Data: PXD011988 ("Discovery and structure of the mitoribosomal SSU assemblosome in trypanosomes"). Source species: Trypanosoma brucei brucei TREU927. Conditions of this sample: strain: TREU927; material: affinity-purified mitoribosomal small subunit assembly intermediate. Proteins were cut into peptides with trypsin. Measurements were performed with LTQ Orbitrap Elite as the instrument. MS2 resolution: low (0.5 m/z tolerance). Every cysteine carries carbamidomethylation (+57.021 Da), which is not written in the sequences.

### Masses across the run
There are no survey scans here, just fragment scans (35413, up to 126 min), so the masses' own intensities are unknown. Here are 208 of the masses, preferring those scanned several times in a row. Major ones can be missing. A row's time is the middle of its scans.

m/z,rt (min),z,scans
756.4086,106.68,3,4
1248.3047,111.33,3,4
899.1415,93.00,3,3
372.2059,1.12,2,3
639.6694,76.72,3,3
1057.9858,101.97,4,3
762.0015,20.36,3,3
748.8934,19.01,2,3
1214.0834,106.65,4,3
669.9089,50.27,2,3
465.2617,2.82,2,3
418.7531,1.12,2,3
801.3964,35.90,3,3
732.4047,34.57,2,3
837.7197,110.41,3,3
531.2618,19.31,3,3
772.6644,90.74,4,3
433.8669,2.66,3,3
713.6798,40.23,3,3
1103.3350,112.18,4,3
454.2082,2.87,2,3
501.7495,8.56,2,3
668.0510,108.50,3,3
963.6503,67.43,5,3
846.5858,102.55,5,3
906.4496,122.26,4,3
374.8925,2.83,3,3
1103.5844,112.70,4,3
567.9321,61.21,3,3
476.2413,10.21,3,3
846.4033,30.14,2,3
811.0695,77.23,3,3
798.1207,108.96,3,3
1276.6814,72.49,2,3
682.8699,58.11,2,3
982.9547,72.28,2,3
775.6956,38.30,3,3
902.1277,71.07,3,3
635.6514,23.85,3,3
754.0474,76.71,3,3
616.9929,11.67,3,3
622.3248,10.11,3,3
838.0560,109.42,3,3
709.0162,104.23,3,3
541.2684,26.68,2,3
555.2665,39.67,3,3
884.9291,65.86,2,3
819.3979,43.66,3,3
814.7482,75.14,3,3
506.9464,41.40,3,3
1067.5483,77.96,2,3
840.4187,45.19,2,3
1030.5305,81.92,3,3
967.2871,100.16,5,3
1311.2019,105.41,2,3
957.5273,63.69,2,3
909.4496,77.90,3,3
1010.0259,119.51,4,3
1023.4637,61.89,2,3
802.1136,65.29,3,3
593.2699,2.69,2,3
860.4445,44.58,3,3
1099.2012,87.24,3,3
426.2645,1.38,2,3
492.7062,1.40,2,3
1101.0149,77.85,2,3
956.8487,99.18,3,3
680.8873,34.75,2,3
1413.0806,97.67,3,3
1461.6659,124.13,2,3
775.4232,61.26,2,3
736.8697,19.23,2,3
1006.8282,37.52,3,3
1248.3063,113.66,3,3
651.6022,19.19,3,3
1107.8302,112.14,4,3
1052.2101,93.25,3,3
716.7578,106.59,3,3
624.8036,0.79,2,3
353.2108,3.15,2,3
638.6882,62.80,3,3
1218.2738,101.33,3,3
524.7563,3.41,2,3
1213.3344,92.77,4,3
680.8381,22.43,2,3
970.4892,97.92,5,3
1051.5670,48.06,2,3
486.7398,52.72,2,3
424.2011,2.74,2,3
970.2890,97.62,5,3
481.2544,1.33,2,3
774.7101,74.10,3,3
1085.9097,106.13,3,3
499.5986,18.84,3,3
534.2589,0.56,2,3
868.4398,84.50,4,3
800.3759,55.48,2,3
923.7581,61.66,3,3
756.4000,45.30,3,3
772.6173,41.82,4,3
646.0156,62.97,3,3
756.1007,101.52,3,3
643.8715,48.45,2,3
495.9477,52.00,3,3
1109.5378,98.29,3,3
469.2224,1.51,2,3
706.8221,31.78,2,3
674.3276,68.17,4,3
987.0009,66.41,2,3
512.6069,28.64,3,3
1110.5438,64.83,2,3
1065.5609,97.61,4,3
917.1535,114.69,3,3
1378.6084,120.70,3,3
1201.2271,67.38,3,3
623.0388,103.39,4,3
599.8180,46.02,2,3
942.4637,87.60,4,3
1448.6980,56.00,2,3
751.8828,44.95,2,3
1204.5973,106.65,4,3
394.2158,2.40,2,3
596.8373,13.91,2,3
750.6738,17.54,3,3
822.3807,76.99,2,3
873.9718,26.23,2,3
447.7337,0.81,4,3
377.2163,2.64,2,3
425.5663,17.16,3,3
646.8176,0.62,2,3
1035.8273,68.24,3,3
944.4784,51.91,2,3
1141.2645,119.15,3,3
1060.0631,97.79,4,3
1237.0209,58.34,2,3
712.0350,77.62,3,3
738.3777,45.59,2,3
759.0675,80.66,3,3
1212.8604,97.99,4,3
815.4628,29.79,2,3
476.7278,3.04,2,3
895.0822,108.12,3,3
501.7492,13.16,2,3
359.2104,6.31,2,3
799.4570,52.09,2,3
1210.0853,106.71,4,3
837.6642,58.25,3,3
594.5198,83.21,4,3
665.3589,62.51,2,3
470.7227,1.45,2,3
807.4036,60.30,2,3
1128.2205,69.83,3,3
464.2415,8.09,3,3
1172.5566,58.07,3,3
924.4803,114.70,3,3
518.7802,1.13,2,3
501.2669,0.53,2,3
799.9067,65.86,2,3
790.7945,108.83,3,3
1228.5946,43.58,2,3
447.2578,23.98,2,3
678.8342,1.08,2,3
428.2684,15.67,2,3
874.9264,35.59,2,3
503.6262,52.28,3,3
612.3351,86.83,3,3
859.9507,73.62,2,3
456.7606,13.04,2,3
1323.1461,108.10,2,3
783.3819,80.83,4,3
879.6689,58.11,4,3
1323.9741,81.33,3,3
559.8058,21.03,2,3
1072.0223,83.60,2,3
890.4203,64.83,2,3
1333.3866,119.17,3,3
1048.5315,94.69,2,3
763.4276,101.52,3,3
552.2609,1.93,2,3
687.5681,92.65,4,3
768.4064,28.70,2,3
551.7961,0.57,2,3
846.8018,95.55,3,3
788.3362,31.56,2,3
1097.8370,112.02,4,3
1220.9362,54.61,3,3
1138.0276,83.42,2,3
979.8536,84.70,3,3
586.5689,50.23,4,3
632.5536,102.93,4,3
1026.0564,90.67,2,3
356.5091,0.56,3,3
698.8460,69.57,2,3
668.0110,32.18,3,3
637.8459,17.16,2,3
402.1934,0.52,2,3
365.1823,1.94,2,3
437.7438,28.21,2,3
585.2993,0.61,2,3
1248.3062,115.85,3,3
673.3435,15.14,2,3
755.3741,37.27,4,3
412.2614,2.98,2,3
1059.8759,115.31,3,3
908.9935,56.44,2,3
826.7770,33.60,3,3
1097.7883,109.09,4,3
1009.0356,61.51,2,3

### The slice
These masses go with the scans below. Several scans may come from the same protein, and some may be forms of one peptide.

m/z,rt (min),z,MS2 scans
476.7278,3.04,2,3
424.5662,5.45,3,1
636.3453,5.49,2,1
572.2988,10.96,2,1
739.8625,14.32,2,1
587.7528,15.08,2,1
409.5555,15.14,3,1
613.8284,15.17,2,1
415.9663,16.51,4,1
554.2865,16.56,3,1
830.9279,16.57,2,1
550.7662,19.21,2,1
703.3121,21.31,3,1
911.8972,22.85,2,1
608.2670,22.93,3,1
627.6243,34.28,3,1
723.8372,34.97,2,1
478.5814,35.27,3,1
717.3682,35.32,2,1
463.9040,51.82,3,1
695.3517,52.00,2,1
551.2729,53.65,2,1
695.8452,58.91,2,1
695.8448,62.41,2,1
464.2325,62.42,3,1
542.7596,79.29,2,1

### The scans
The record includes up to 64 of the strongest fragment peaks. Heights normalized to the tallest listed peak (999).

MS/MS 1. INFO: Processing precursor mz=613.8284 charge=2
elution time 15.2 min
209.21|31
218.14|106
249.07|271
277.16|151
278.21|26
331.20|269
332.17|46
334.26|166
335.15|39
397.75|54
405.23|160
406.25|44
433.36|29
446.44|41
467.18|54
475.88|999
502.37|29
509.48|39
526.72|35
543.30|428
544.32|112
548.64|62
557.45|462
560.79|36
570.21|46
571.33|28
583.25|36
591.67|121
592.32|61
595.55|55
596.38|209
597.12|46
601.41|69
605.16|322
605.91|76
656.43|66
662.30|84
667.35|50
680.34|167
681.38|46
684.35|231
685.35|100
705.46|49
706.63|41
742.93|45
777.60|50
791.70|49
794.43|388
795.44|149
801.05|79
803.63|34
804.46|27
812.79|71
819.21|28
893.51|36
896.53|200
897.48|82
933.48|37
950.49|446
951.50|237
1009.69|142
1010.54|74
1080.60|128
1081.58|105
Peak labels:
218.14 y2 +AK
331.20 y3 +I
543.30 y5 +PD
680.34 y6 +H
794.43 y7 +N
397.75 y7²⁺
893.51 y8 +V
950.49 y9 +G
475.88 y9²⁺
557.45 y10²⁺ +Y
277.16 b2 +LY
334.26 b3 +G
433.36 b4 +V
684.35 b6 +NH
896.53 b8 +PD
1080.60 b10 +IA
662.30 y6-H2O
933.48 y9-NH3
667.35 b6-NH3
249.07 a2
405.23 a4
605.16 p-H2O²⁺
544.32 y5 M+1
681.38 y6 M+1
685.35 b6 M+1
795.44 y7 M+1
897.48 b8 M+1
951.50 y9 M+1
1081.58 b10 M+1
Sequence: LYGVNHPDIAK
Confidence: 99%
Protein: Pentacotripeptide-repeat region of PRORP domain-containing protein (Tb03.5L5.360, Q580V1)

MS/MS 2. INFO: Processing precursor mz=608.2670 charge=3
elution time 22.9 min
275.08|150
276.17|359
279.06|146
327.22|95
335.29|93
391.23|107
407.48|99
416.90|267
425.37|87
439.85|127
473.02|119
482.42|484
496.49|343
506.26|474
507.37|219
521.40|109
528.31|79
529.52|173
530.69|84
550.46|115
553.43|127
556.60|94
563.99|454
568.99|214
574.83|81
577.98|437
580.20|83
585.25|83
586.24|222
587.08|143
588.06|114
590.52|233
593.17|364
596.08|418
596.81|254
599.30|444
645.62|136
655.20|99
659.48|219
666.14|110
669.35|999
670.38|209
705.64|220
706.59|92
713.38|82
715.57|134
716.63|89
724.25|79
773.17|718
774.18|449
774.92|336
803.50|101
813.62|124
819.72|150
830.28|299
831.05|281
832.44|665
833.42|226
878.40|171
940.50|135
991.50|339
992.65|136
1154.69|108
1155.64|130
Peak labels:
276.17 y2 +TR
391.23 y3 +D
506.26 y4 +D
669.35 y5 +Y
335.29 y5²⁺
832.44 y6 +Y
416.90 y6²⁺
666.14 y11²⁺
715.57 y12²⁺ +V
773.17 y13²⁺ +D
830.28 y14²⁺ +D
279.06 b2 +YD
878.40 b8
439.85 b8²⁺
991.50 b9 +I
496.49 b9²⁺
1154.69 b10 +Y
577.98 b10²⁺
659.48 b11²⁺ +Y
568.99 b10-H2O²⁺
670.38 y5 M+1
833.42 y6 M+1
992.65 b9 M+1
Sequence: YDDVRGGDIYYDDTR
Confidence: 99%
Protein: Pentacotripeptide-repeat region of PRORP domain-containing protein (Tb03.5L5.360, Q580V1)

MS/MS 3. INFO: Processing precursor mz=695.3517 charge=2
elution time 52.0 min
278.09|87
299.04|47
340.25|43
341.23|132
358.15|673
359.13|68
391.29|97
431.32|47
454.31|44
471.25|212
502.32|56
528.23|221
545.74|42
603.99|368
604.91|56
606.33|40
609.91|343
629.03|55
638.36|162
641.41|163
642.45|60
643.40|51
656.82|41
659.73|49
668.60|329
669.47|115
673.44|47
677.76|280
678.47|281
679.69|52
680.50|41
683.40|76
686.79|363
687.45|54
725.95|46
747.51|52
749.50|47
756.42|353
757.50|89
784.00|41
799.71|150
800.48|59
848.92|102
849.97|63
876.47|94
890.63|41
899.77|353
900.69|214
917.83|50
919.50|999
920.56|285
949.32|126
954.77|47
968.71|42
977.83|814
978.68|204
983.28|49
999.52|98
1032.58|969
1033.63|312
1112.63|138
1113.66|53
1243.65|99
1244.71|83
Peak labels:
278.09 y2 +MK
391.29 y3 +L
528.23 y4 +H
641.41 y5 +L
756.42 y6 +D
919.50 y7 +Y
1032.58 y8 +L
609.91 y9²⁺ +W
638.36 y10²⁺ +G
358.15 b3 +NGW
471.25 b4 +L
999.52 b8
1112.63 b9 +L
1243.65 b10 +M
340.25 b3-H2O
341.23 b3-NH3
454.31 b4-NH3
606.33 a5
686.79 p-H2O²⁺
359.13 b3 M+1
642.45 y5 M+1
757.50 y6 M+1
920.56 y7 M+1
1033.63 y8 M+1
1113.66 b9 M+1
1244.71 b10 M+1
Sequence: NGWLYDLHLMK
Confidence: 99%
Protein: Pentacotripeptide-repeat region of PRORP domain-containing protein (Tb03.5L5.360, Q580V1)

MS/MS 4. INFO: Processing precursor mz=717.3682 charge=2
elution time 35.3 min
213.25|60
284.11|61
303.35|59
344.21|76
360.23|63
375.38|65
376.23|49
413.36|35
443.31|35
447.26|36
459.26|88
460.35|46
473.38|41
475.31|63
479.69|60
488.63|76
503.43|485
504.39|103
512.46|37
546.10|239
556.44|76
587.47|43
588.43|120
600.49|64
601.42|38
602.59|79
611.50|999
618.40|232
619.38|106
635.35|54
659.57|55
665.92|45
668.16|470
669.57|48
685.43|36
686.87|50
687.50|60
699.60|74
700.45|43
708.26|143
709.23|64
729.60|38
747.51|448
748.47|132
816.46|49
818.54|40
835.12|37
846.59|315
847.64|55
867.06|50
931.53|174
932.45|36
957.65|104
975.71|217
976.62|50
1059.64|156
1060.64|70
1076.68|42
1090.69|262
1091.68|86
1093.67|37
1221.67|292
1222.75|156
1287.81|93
Peak labels:
303.35 y2 +RK
503.43 y4 +SL
618.40 y5 +D
747.51 y6 +E
846.59 y7 +V
975.71 y8 +E
1090.69 y9 +D
546.10 y9²⁺
1221.67 y10 +M
611.50 y10²⁺
668.16 y11²⁺ +L
213.25 b2 +VL
344.21 b3 +M
459.26 b4 +D
588.43 b5 +E
687.50 b6 +V
816.46 b7 +E
931.53 b8 +D
1287.81 b11 +SLR
600.49 y5-H2O
729.60 y6-H2O
957.65 y8-H2O
669.57 b6-H2O
708.26 p-H2O²⁺
504.39 y4 M+1
619.38 y5 M+1
748.47 y6 M+1
847.64 y7 M+1
932.45 b8 M+1
976.62 y8 M+1
1091.68 y9 M+1
1222.75 y10 M+1
Sequence: VLMDEVEDSLRK
Confidence: 99%
Protein: Pentacotripeptide-repeat region of PRORP domain-containing protein (Tb03.5L5.360, Q580V1)

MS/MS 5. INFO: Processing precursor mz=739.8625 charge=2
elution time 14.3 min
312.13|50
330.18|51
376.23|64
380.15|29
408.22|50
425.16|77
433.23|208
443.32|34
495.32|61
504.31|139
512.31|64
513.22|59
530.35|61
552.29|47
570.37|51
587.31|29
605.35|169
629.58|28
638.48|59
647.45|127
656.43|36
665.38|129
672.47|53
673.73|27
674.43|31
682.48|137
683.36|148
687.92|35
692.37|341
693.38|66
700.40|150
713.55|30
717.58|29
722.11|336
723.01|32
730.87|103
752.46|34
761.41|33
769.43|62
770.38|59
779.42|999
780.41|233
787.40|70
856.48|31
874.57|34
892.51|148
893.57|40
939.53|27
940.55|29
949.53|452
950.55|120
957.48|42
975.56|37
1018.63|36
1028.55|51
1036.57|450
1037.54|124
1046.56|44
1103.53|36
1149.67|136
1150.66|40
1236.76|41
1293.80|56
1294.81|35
Peak labels:
376.23 y4
433.23 y5 +G
504.31 y6 +A
605.35 y7 +T
692.37 y8 +S
779.42 y9 +S
892.51 y10 +I
949.53 y11 +G
1036.57 y12 +S
1149.67 y13 +L
1236.76 y14 +S
1293.80 y15 +G
647.45 y15²⁺
330.18 b4
443.32 b5 +L
530.35 b6 +S
700.40 b8 +GI
787.40 b9 +S
975.56 b11 +ST
1046.56 b12 +A
1103.53 b13 +G
761.41 y9-H2O
312.13 b4-H2O
512.31 b6-H2O
570.37 b7-NH3
682.48 b8-H2O
683.36 b8-NH3
769.43 b9-H2O
856.48 b10-H2O
957.48 b11-H2O
1028.55 b12-H2O
730.87 p-H2O²⁺
693.38 y8 M+1
780.41 y9 M+1
893.57 y10 M+1
950.55 y11 M+1
1037.54 y12 M+1
1150.66 y13 M+1
1294.81 y15 M+1
Sequence: NAGSLSGISSTAGGGSR
Confidence: 99%
Protein: Pentacotripeptide-repeat region of PRORP domain-containing protein (Tb03.5L5.360, Q580V1)

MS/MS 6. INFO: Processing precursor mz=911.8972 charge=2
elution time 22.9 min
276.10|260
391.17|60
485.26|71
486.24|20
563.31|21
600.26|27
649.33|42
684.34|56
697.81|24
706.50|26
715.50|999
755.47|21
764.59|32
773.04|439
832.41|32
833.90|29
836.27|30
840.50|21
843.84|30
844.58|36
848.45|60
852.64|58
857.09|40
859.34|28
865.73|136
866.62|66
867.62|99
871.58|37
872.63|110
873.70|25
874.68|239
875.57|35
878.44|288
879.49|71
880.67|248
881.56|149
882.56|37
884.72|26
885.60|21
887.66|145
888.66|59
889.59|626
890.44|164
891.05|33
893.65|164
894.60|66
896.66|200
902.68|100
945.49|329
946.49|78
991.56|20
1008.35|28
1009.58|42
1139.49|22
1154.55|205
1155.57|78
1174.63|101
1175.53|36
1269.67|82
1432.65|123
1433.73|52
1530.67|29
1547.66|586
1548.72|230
The same neutral mass as scan 2, at another charge and at about the same time. Recurring here: scan 2's b8, b9, b10, y2, y3, y6, y12²⁺ and y13²⁺.
Peak labels:
276.10 y2 +TR
391.17 y3 +D
832.41 y6 +YYD
945.49 y7 +I
1174.63 y10 +GGD
715.50 y12²⁺ +VR
773.04 y13²⁺ +D
649.33 b5
878.44 b8 +GGD
991.56 b9 +I
1154.55 b10 +Y
1432.65 b12 +YD
1547.66 b13 +D
1530.67 b13-NH3
879.49 b8 M+1
946.49 y7 M+1
1155.57 b10 M+1
1175.53 y10 M+1
1433.73 b12 M+1
1548.72 b13 M+1
Sequence: YDDVRGGDIYYDDTR
Confidence: 99%
Protein: Pentacotripeptide-repeat region of PRORP domain-containing protein (Tb03.5L5.360, Q580V1)

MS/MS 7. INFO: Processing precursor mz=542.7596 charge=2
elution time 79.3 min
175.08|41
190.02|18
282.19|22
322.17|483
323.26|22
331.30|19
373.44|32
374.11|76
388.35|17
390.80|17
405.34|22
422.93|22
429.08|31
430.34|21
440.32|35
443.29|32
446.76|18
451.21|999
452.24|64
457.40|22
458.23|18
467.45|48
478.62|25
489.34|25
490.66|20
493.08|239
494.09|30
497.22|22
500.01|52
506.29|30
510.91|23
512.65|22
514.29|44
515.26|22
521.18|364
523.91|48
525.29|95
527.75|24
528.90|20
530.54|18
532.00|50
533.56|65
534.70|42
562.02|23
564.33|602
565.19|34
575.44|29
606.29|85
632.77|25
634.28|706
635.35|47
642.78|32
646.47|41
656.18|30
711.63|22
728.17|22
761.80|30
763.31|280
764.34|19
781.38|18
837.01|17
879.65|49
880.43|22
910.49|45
Peak labels:
175.08 y1 +R
322.17 y2 +F
451.21 y3 +E
564.33 y4 +I
374.11 b3 +(pyro)-QFD
521.18 b4 +F
634.28 b5 +I
763.31 b6 +E
910.49 b7 +F
606.29 a5
452.24 y3 M+1
565.19 y4 M+1
635.35 b5 M+1
764.34 b6 M+1
Sequence: (pyro)-QFDFIEFR
Confidence: 99%
Protein: Pentacotripeptide-repeat region of PRORP domain-containing protein (Tb03.5L5.360, Q580V1)

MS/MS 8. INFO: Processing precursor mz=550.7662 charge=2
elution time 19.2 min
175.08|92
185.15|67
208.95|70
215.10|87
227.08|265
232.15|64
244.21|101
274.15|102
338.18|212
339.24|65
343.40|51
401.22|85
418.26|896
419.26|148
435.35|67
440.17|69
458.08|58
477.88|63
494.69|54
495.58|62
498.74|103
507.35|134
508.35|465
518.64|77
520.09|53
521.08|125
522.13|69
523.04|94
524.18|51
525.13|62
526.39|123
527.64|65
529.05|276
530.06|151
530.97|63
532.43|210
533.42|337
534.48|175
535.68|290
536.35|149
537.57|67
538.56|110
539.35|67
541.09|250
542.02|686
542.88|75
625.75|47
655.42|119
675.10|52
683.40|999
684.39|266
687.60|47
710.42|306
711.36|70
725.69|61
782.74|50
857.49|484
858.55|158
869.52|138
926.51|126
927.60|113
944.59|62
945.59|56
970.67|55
Peak labels:
175.08 y1 +R
232.15 y2 +G
418.26 y3 +W
274.15 y4²⁺ +E
710.42 y5 +Y
857.49 y6 +F
507.35 y7²⁺ +R
244.21 b2 +SR
683.40 b5 +FYE
869.52 b6 +W
926.51 b7 +G
215.10 y2-NH3
401.22 y3-NH3
536.35 b4-H2O
526.39 a4
655.42 a5
542.02 p-H2O²⁺
419.26 y3 M+1
684.39 b5 M+1
711.36 y5 M+1
858.55 y6 M+1
Sequence: SRFYEWGR
Confidence: 99%
Protein: Pentacotripeptide-repeat region of PRORP domain-containing protein (Tb03.5L5.360, Q580V1)

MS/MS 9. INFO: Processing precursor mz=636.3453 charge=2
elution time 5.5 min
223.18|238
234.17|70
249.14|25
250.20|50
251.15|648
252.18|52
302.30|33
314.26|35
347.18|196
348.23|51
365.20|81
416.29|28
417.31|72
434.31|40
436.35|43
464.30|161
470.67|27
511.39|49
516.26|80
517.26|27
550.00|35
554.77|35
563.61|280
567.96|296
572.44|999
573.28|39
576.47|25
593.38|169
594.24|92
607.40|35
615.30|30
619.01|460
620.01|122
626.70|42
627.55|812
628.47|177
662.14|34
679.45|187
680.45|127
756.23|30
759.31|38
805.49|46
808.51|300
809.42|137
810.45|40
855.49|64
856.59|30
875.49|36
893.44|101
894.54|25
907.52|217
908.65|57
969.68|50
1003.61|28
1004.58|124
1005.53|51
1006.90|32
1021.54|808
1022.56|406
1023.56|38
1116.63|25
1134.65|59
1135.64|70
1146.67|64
Peak labels:
417.31 y3 +NRK
516.26 y4 +V
679.45 y5 +Y
808.51 y6 +E
907.52 y7 +V
1021.54 y8 +N
511.39 y8²⁺
1134.65 y9 +L
567.96 y9²⁺
251.15 b2 +HL
365.20 b3 +N
464.30 b4 +V
593.38 b5 +E
855.49 b7 +YV
563.61 b9²⁺ +NR
1003.61 y8-H2O
1004.58 y8-NH3
1116.63 y9-H2O
347.18 b3-H2O
223.18 a2
436.35 a4
627.55 p-H2O²⁺
517.26 y4 M+1
809.42 y6 M+1
856.59 b7 M+1
908.65 y7 M+1
1005.53 y8-NH3 M+1
1022.56 y8 M+1
Sequence: HLNVEYVNRK
Confidence: 99%
Protein: Pentacotripeptide-repeat region of PRORP domain-containing protein (Tb03.5L5.360, Q580V1)

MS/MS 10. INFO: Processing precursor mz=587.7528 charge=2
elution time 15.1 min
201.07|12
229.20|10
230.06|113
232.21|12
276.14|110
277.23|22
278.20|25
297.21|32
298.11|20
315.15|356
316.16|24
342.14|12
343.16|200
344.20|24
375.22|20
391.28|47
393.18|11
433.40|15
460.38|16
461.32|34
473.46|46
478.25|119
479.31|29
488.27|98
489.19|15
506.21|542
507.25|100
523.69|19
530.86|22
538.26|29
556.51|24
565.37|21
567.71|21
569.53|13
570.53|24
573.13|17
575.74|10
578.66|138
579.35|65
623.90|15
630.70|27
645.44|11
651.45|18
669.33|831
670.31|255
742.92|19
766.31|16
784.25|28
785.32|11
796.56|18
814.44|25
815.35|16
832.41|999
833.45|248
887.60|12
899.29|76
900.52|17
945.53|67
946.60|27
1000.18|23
Relative to scan 2, the neutral mass is about 648.29 Da lighter. The peaks in common include that scan's y2, y3, y5 and y6. Shifted by that mass: scan 2's b8 to 230.06 (b3 here), b9 to 343.16 (b4 here).
Peak labels:
276.14 y2 +TR
391.28 y3 +D
669.33 y5 +YD
832.41 y6 +Y
945.53 y7 +I
473.46 y7²⁺
530.86 y8²⁺ +D
230.06 b3 +GGD
343.16 b4 +I
784.25 b7 +YYD
899.29 b8 +D
814.44 y6-H2O
315.15 a4
478.25 a5
488.27 b5-H2O or y4-H2O
506.21 y4 or b5
578.66 p-H2O²⁺
670.31 y5 M+1
785.32 b7 M+1
833.45 y6 M+1
946.60 y7 M+1
Sequence: GGDIYYDDTR
Confidence: 99%
Protein: Pentacotripeptide-repeat region of PRORP domain-containing protein (Tb03.5L5.360, Q580V1)

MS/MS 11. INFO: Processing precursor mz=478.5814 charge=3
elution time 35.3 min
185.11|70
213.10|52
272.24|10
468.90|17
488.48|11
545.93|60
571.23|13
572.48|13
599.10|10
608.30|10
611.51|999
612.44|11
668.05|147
Same neutral mass as scan 4, at another charge and at about the same time. Shared peaks include that scan's b2, y9²⁺, y10²⁺ and y11²⁺.
Peak labels:
545.93 y9²⁺
611.51 y10²⁺ +M
668.05 y11²⁺ +L
213.10 b2 +VL
185.11 a2
Sequence: VLMDEVEDSLRK
Confidence: 90%
Protein: Pentacotripeptide-repeat region of PRORP domain-containing protein (Tb03.5L5.360, Q580V1)

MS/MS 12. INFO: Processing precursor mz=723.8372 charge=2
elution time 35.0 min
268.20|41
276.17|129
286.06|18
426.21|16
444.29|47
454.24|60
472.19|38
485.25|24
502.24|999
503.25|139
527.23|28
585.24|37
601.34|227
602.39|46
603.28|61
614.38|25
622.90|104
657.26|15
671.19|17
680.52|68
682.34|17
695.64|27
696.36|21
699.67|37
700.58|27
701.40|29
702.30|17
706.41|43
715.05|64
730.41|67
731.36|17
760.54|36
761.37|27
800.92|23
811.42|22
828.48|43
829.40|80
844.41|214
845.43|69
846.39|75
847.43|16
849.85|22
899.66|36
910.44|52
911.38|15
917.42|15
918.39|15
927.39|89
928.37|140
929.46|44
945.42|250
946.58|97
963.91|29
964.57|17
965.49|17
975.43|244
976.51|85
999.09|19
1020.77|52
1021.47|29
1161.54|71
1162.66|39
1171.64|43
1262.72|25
Peak labels:
276.17 y2 +TR
502.24 y4 +PE
601.34 y5 +V
730.41 y6 +E
844.41 y7 +N
975.43 y8 +M
1161.54 y9 +W
1262.72 y10 +T
680.52 y11²⁺ +P
472.19 b4
603.28 b5 +M
846.39 b7 +NE
945.42 b8 +V
1171.64 b10 +PE
485.25 y4-NH3
622.90 y10-H2O²⁺
268.20 b3-H2O
454.24 b4-H2O
585.24 b5-H2O
828.48 b7-H2O
829.40 b7-NH3
927.39 b8-H2O
928.37 b8-NH3
444.29 a4
503.25 y4 M+1
602.39 y5 M+1
731.36 y6 M+1
845.43 y7 M+1
847.43 b7 M+1
929.46 b8-NH3 M+1
946.58 b8 M+1
976.51 y8 M+1
1162.66 y9 M+1
Sequence: SPTWMNEVPETR
Confidence: 99%
Protein: Pentacotripeptide-repeat region of PRORP domain-containing protein (Tb03.5L5.360, Q580V1)

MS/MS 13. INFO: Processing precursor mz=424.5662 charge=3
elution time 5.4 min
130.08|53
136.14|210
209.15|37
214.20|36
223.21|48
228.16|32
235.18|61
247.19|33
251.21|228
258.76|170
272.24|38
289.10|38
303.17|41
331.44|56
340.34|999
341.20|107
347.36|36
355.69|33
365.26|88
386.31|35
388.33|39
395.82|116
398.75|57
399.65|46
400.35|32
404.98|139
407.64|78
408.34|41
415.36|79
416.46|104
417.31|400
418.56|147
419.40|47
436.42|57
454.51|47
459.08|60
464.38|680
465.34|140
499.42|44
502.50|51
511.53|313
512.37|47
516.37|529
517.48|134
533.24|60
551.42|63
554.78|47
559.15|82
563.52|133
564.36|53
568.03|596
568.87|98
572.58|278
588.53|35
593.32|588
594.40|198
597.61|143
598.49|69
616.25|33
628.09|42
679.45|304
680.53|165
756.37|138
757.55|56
The same neutral mass as scan 9, in a different charge state and at about the same time. Shared peaks include that scan's b4, b5, b9²⁺, y3, y4, y5, y8²⁺ and y9²⁺.
Peak labels:
303.17 y2 +RK
417.31 y3 +N
516.37 y4 +V
258.76 y4²⁺
679.45 y5 +Y
340.34 y5²⁺
404.98 y6²⁺ +E
511.53 y8²⁺ +NV
568.03 y9²⁺ +L
251.21 b2 +HL
365.26 b3 +N
464.38 b4 +V
593.32 b5 +E
756.37 b6 +Y
563.52 b9²⁺ +VNR
395.82 y6-H2O²⁺
223.21 a2
136.14 immonium Y
465.34 b4 M+1
517.48 y4 M+1
594.40 b5 M+1
680.53 y5 M+1
757.55 b6 M+1
Sequence: HLNVEYVNRK
Confidence: 99%
Protein: Pentacotripeptide-repeat region of PRORP domain-containing protein (Tb03.5L5.360, Q580V1)

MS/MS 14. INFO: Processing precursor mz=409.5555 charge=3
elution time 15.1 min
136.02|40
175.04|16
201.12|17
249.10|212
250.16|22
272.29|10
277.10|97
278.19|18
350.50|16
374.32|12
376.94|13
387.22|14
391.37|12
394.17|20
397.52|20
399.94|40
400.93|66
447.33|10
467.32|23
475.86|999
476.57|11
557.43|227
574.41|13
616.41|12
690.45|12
Same neutral mass as scan 1, in a different charge state and at about the same time. Recurring here: scan 1's b2, y9²⁺ and y10²⁺.
Peak labels:
475.86 y9²⁺
557.43 y10²⁺ +Y
277.10 b2 +LY
249.10 a2
136.02 immonium Y
Sequence: LYGVNHPDIAK
Confidence: 99%
Protein: Pentacotripeptide-repeat region of PRORP domain-containing protein (Tb03.5L5.360, Q580V1)

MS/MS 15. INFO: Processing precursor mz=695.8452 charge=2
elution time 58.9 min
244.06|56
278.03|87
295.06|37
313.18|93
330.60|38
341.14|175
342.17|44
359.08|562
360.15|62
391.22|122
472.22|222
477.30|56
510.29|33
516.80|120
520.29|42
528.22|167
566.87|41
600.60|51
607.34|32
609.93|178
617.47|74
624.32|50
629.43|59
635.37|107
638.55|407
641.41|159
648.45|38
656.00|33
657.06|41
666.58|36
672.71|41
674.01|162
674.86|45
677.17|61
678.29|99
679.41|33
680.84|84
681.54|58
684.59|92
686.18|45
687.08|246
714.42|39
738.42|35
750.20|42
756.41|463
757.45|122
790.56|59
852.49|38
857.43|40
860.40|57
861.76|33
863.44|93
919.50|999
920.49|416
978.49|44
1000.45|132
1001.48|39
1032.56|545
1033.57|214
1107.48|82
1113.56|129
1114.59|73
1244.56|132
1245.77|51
Relative to scan 3, this peptide measures about 0.99 Da heavier. The peaks in common include scan 3's y3, y4, y5, y6, y7, y8, y9²⁺ and y10²⁺.
Peak labels:
278.03 y2 +MK
391.22 y3 +L
528.22 y4 +H
641.41 y5 +L
756.41 y6 +D
919.50 y7 +Y
1032.56 y8 +L
516.80 y8²⁺
609.93 y9²⁺ +W
638.55 y10²⁺ +G
359.08 b3 +N(deam)GW
472.22 b4 +L
635.37 b5 +Y
750.20 b6 +D
863.44 b7 +L
1000.45 b8 +H
1113.56 b9 +L
1244.56 b10 +M
510.29 y4-H2O
624.32 y5-NH3
738.42 y6-H2O
341.14 b3-H2O
607.34 a5
687.08 p-H2O²⁺
360.15 b3 M+1
757.45 y6 M+1
920.49 y7 M+1
1001.48 b8 M+1
1033.57 y8 M+1
1114.59 b9 M+1
Sequence: N(deam)GWLYDLHLMK
Confidence: 98%
Protein: Pentacotripeptide-repeat region of PRORP domain-containing protein (Tb03.5L5.360, Q580V1)

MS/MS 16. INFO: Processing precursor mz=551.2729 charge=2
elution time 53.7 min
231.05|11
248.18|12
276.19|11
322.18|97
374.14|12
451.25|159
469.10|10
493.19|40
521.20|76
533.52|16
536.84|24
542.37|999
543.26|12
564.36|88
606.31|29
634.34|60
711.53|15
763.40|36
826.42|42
Relative to scan 7, the neutral mass is about 17.03 Da heavier. The peaks in common include scan 7's y2, y3 and y4.
Peak labels:
322.18 y2 +FR
451.25 y3 +E
564.36 y4 +I
826.42 y6 +DF
276.19 b2 +QF
374.14 b3-NH3
521.20 b4-NH3
634.34 b5-NH3
763.40 b6-NH3
248.18 a2
542.37 p-H2O²⁺
Sequence: QFDFIEFR
Confidence: 99%
Protein: Pentacotripeptide-repeat region of PRORP domain-containing protein (Tb03.5L5.360, Q580V1)

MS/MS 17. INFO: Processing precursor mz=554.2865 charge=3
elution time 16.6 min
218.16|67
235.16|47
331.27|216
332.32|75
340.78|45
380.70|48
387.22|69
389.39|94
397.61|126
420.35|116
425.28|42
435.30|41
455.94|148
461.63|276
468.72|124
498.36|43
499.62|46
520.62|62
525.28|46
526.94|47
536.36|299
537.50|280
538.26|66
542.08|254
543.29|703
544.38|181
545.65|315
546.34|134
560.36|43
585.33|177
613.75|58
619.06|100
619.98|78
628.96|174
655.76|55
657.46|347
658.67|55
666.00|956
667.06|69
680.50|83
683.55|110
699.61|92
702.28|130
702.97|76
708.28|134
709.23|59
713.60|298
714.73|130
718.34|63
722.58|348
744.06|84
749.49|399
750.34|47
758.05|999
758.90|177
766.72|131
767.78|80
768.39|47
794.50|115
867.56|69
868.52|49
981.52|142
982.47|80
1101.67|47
Against scan 1, this peptide measures about 434.20 Da heavier. Recurring here: scan 1's y3, y5, y6, y7 and y7²⁺. Shifted by that mass: that scan's b3 to 768.39 (b6 here), b4 to 867.56 (b7 here).
Peak labels:
331.27 y3 +IAK
543.29 y5 +PD
680.50 y6 +H
340.78 y6²⁺
794.50 y7 +N
397.61 y7²⁺
461.63 y12³⁺
749.49 y13²⁺ +D
435.30 b3 +YDR
768.39 b6 +LYG
867.56 b7 +V
981.52 b8 +N
666.00 b11²⁺ +HPD
722.58 b12²⁺ +I
758.05 b13²⁺ +A
525.28 y5-H2O
425.28 b7-H2O²⁺
713.60 b12-H2O²⁺
544.38 y5 M+1
868.52 b7 M+1
982.47 b8 M+1
Sequence: YDRLYGVNHPDIAK
Confidence: 99%
Protein: Pentacotripeptide-repeat region of PRORP domain-containing protein (Tb03.5L5.360, Q580V1)

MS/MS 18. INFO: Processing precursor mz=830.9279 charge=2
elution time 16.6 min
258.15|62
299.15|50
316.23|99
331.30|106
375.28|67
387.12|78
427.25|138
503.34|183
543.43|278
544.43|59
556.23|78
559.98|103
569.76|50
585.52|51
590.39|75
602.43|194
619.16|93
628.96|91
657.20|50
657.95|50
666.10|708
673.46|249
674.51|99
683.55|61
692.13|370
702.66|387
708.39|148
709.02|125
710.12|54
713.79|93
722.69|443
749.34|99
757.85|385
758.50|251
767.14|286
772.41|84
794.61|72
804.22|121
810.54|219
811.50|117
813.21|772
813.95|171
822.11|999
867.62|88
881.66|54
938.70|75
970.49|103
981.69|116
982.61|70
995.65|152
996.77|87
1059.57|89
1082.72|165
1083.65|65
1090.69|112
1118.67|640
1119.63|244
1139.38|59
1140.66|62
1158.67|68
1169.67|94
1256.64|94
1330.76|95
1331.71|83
Same neutral mass as scan 17, in a different charge state and at about the same time. The peaks in common include scan 17's b7, b8, b11²⁺, b12²⁺, b13²⁺, y3, y5 and y7.
Peak labels:
331.30 y3 +IAK
543.43 y5 +PD
794.61 y7 +NH
692.13 y12²⁺
867.62 b7
981.69 b8 +N
1118.67 b9 +H
559.98 b9²⁺
1330.76 b11 +PD
666.10 b11²⁺
722.69 b12²⁺ +I
757.85 b13²⁺ +A
1090.69 a9
822.11 p-H2O²⁺
544.43 y5 M+1
982.61 b8 M+1
1119.63 b9 M+1
1331.71 b11 M+1
Sequence: YDRLYGVNHPDIAK
Confidence: 90%
Protein: Pentacotripeptide-repeat region of PRORP domain-containing protein (Tb03.5L5.360, Q580V1)

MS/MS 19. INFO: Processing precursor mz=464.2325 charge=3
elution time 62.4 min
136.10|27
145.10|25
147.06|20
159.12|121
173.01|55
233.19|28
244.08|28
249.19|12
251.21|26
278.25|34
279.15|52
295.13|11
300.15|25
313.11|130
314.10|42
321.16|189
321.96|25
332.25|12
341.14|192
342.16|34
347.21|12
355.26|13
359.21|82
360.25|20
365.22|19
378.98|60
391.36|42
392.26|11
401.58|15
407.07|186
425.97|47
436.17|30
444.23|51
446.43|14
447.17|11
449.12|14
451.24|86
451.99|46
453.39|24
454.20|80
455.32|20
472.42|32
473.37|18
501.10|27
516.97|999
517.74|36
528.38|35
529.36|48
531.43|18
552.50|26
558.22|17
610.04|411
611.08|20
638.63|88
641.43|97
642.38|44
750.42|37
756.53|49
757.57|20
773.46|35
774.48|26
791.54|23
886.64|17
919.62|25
Same neutral mass as scan 15, at another charge, but 4 min later. Shared peaks include scan 15's y3, y4, y5, y6, y7, y8²⁺, y9²⁺ and y10²⁺.
Peak labels:
278.25 y2 +MK
391.36 y3 +L
528.38 y4 +H
641.43 y5 +L
321.16 y5²⁺
756.53 y6 +D
378.98 y6²⁺
919.62 y7 +Y
516.97 y8²⁺ +L
610.04 y9²⁺ +W
407.07 y9³⁺
638.63 y10²⁺ +G
359.21 b3 +N(deam)GW
472.42 b4 +L
750.42 b6 +YD
451.24 y7-H2O²⁺
341.14 b3-H2O
454.20 b4-H2O
145.10 a2
136.10 immonium Y
159.12 immonium W
360.25 b3 M+1
392.26 y3 M+1
455.32 b4-H2O M+1
642.38 y5 M+1
757.57 y6 M+1
Sequence: N(deam)GWLYDLHLMK
Confidence: 95%
Protein: Pentacotripeptide-repeat region of PRORP domain-containing protein (Tb03.5L5.360, Q580V1)

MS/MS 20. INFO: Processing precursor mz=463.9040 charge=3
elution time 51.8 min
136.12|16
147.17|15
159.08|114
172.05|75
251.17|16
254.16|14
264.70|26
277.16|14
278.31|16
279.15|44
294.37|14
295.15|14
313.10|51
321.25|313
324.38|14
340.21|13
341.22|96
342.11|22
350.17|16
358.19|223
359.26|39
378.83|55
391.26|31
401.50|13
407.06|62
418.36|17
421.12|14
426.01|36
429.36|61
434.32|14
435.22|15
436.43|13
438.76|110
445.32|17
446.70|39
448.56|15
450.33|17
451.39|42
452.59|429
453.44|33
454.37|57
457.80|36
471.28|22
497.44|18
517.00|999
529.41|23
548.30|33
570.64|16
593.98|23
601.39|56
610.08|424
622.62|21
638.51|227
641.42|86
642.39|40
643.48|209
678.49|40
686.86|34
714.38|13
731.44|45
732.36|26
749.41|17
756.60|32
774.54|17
Same neutral mass as scan 3, at another charge and at about the same time. Recurring here: scan 3's b3, b4, y3, y5, y6, y9²⁺ and y10²⁺.
Peak labels:
391.26 y3 +LMK
264.70 y4²⁺ +H
641.42 y5 +L
321.25 y5²⁺
756.60 y6 +D
378.83 y6²⁺
517.00 y8²⁺ +LY
610.08 y9²⁺ +W
638.51 y10²⁺ +G
172.05 b2 +NG
358.19 b3 +W
471.28 b4 +L
622.62 b10²⁺
341.22 b3-NH3
159.08 immonium W
359.26 b3 M+1
642.39 y5 M+1
Sequence: NGWLYDLHLMK
Confidence: 99%
Protein: Pentacotripeptide-repeat region of PRORP domain-containing protein (Tb03.5L5.360, Q580V1)

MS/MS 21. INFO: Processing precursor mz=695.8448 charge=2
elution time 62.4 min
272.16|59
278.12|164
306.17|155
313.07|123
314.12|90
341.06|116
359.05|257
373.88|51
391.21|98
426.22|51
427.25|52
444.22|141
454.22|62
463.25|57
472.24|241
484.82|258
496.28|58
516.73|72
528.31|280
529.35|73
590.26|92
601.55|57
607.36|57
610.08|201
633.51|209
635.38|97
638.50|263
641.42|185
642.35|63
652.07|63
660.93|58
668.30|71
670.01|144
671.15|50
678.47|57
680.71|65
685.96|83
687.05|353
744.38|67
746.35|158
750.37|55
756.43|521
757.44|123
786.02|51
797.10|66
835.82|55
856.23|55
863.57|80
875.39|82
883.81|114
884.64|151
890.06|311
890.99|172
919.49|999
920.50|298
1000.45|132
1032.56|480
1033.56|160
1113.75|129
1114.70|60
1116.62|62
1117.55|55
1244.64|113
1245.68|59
The same neutral mass as scan 19, in a different charge state and at about the same time. Recurring here: that scan's y3, y4, y5, y6, y7, y8²⁺, y9²⁺ and y10²⁺.
Peak labels:
278.12 y2 +MK
391.21 y3 +L
528.31 y4 +H
641.42 y5 +L
756.43 y6 +D
919.49 y7 +Y
1032.56 y8 +L
516.73 y8²⁺
610.08 y9²⁺ +W
638.50 y10²⁺ +G
359.05 b3 +N(deam)GW
472.24 b4 +L
635.38 b5 +Y
750.37 b6 +D
1000.45 b8 +LH
1244.64 b10 +LM
341.06 b3-H2O
454.22 b4-H2O
444.22 a4
607.36 a5
687.05 p-H2O²⁺
529.35 y4 M+1
642.35 y5 M+1
757.44 y6 M+1
920.50 y7 M+1
1033.56 y8 M+1
1245.68 b10 M+1
Sequence: N(deam)GWLYDLHLMK
Confidence: 98%
Protein: Pentacotripeptide-repeat region of PRORP domain-containing protein (Tb03.5L5.360, Q580V1)

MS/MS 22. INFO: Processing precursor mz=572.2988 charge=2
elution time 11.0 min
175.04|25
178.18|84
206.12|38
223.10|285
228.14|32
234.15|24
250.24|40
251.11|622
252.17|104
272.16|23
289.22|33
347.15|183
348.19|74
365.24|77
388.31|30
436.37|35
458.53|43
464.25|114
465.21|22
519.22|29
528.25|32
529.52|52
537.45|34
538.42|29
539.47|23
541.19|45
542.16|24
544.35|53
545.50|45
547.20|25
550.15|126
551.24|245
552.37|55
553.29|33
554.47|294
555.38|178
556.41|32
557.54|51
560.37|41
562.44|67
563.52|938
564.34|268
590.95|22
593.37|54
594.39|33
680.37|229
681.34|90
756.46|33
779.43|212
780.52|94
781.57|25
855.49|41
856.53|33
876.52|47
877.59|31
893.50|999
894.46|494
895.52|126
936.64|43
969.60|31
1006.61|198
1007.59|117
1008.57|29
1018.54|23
Compared with scan 9, this peptide measures about 128.09 Da lighter. Shared peaks include that scan's b2, b3, b4, b5 and b7. Shifted by that mass: that scan's y3 to 289.22 (y2 here), y4 to 388.31 (y3 here), y5 to 551.24 (y4 here), y6 to 680.37 (y5 here), y7 to 779.43 (y6 here).
Peak labels:
175.04 y1 +R
289.22 y2 +N
388.31 y3 +V
551.24 y4 +Y
680.37 y5 +E
779.43 y6 +V
893.50 y7 +N
1006.61 y8 +L
251.11 b2 +HL
365.24 b3 +N
464.25 b4 +V
593.37 b5 +E
756.46 b6 +Y
855.49 b7 +V
969.60 b8 +N
272.16 y2-NH3
876.52 y7-NH3
347.15 b3-H2O
223.10 a2
563.52 p-H2O²⁺
465.21 b4 M+1
552.37 y4 M+1
681.34 y5 M+1
780.52 y6 M+1
877.59 y7-NH3 M+1
894.46 y7 M+1
1007.59 y8 M+1
Sequence: HLNVEYVNR
Confidence: 99%
Protein: Pentacotripeptide-repeat region of PRORP domain-containing protein (Tb03.5L5.360, Q580V1)

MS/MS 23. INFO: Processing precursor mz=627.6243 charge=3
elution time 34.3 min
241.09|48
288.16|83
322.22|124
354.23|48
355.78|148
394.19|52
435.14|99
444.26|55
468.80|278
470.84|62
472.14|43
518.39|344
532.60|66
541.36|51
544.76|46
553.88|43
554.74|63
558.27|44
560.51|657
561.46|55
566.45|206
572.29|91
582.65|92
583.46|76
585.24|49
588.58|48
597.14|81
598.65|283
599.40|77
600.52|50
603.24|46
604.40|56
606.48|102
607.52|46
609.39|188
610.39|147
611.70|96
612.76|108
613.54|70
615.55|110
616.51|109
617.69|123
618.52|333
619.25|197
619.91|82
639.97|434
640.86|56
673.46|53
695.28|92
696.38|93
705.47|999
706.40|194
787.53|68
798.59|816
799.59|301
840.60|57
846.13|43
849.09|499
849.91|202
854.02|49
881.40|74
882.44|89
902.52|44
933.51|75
Peak labels:
609.39 y4
355.78 y5²⁺ +T
468.80 y7²⁺ +PE
518.39 y8²⁺ +V
582.65 y9²⁺ +E
639.97 y10²⁺ +N
705.47 y11²⁺ +M
798.59 y12²⁺ +W
849.09 y13²⁺ +T
566.45 y13³⁺
472.14 b4
603.24 b5 +M
854.02 b14²⁺
435.14 y3-H2O
696.38 y11-H2O²⁺
585.24 b5-H2O
Sequence: SPTWMNEVPETRYDR
Confidence: 99%
Protein: Pentacotripeptide-repeat region of PRORP domain-containing protein (Tb03.5L5.360, Q580V1)

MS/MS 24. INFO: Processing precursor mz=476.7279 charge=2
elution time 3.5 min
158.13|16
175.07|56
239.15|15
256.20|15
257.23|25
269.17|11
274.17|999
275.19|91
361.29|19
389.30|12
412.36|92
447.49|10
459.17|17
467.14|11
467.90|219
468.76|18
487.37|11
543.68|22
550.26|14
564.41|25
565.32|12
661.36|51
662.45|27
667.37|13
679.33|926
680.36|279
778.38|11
Peak labels:
175.07 y1 +R
274.17 y2 +V
389.30 y3 +D
412.36 y6²⁺ +RYD
564.41 b4
679.33 b5 +D
778.38 b6 +V
257.23 y2-NH3
661.36 b5-H2O
467.90 p-H2O²⁺
565.32 b4 M+1
662.45 b5-H2O M+1
680.36 b5 M+1
Sequence: ERYDDVR
Confidence: 99%
Protein: Pentacotripeptide-repeat region of PRORP domain-containing protein (Tb03.5L5.360, Q580V1)

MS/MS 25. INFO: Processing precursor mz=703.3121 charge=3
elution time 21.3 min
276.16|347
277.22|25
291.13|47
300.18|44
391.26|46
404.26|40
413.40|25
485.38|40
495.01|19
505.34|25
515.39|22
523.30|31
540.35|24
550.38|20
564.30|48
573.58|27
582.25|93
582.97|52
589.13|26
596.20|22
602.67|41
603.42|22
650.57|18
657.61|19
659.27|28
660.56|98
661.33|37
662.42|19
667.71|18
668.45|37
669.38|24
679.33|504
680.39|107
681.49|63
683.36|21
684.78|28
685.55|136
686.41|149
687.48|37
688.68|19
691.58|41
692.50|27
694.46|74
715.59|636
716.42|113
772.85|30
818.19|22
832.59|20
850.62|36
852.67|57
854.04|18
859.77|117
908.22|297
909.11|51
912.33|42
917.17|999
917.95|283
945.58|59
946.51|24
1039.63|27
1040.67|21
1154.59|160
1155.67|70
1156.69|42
Relative to scan 6, this peptide measures about 285.13 Da heavier. Recurring here: scan 6's y2, y3, y7, y12²⁺ and y13²⁺.
Peak labels:
276.16 y2 +TR
391.26 y3 +D
945.58 y7
715.59 y12²⁺
772.85 y13²⁺ +D
660.56 y16³⁺ +RYD
564.30 b4
679.33 b5 +D
582.25 b10²⁺
859.77 b14²⁺
917.17 b15²⁺ +D
908.22 b15-H2O²⁺
680.39 b5 M+1
946.51 y7 M+1
Sequence: ERYDDVRGGDIYYDDTR
Confidence: 99%
Protein: Pentacotripeptide-repeat region of PRORP domain-containing protein (Tb03.5L5.360, Q580V1)

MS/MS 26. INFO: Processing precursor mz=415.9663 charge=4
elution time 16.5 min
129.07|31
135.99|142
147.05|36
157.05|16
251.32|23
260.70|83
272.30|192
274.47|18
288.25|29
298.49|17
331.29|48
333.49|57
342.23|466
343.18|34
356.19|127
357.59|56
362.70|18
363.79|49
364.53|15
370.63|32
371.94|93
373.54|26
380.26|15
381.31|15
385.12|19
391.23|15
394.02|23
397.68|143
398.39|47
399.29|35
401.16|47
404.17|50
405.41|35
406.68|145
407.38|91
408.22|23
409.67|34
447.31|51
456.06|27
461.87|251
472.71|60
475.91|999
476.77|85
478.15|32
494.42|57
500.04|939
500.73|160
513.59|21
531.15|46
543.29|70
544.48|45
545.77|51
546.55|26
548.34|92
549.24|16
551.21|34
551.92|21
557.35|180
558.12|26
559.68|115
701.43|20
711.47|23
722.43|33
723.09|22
Same neutral mass as scan 17, in a different charge state and at about the same time. Shared peaks include scan 17's b12²⁺, y3, y5, y7²⁺ and y12³⁺.
Peak labels:
147.05 y1 +K
331.29 y3 +IA
543.29 y5 +PD
272.30 y5²⁺
397.68 y7²⁺ +NH
447.31 y8²⁺ +V
475.91 y9²⁺ +G
557.35 y10²⁺ +Y
371.94 y10³⁺
461.87 y12³⁺ +RL
500.04 y13³⁺ +D
548.34 b4
711.47 b5 +Y
356.19 b5²⁺
559.68 b9²⁺
722.43 b12²⁺ +PDI
135.99 immonium Y
549.24 b4 M+1
Sequence: YDRLYGVNHPDIAK
Confidence: 99%
Protein: Pentacotripeptide-repeat region of PRORP domain-containing protein (Tb03.5L5.360, Q580V1)

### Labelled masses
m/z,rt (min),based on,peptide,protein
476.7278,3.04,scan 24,ERYDDVR,Tb03.5L5.360
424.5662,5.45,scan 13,HLNVEYVNRK,Tb03.5L5.360
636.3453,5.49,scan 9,HLNVEYVNRK,Tb03.5L5.360
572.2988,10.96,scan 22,HLNVEYVNR,Tb03.5L5.360
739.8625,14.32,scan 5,NAGSLSGISSTAGGGSR,Tb03.5L5.360
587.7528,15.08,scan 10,GGDIYYDDTR,Tb03.5L5.360
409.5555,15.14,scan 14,LYGVNHPDIAK,Tb03.5L5.360
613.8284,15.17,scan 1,LYGVNHPDIAK,Tb03.5L5.360
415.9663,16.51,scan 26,YDRLYGVNHPDIAK,Tb03.5L5.360
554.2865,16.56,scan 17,YDRLYGVNHPDIAK,Tb03.5L5.360
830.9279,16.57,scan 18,YDRLYGVNHPDIAK,Tb03.5L5.360
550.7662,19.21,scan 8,SRFYEWGR,Tb03.5L5.360
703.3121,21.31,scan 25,ERYDDVRGGDIYYDDTR,Tb03.5L5.360
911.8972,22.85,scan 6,YDDVRGGDIYYDDTR,Tb03.5L5.360
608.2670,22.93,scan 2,YDDVRGGDIYYDDTR,Tb03.5L5.360
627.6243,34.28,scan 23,SPTWMNEVPETRYDR,Tb03.5L5.360
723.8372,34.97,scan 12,SPTWMNEVPETR,Tb03.5L5.360
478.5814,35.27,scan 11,VLMDEVEDSLRK,Tb03.5L5.360
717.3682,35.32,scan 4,VLMDEVEDSLRK,Tb03.5L5.360
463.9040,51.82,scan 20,NGWLYDLHLMK,Tb03.5L5.360
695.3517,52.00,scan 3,NGWLYDLHLMK,Tb03.5L5.360
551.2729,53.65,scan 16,QFDFIEFR,Tb03.5L5.360
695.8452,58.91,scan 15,N(deam)GWLYDLHLMK,Tb03.5L5.360
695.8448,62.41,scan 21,N(deam)GWLYDLHLMK,Tb03.5L5.360
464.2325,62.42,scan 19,N(deam)GWLYDLHLMK,Tb03.5L5.360
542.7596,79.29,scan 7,(pyro)-QFDFIEFR,Tb03.5L5.360

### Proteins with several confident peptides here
- Scans 1, 2, 3, 4, 5, 6, 7, 8, 9, 10, 11, 12, 13, 14, 15, 16, 17, 18, 19, 20, 21, 22, 23, 24, 25 and 26: 15 peptides of Pentacotripeptide-repeat region of PRORP domain-containing protein (Tb03.5L5.360, Q580V1). These scans cover residues 370-381, 387-394, 398-405, 408-418, 471-487, 493-518, 524-533 and 565-581 of its 581 residues.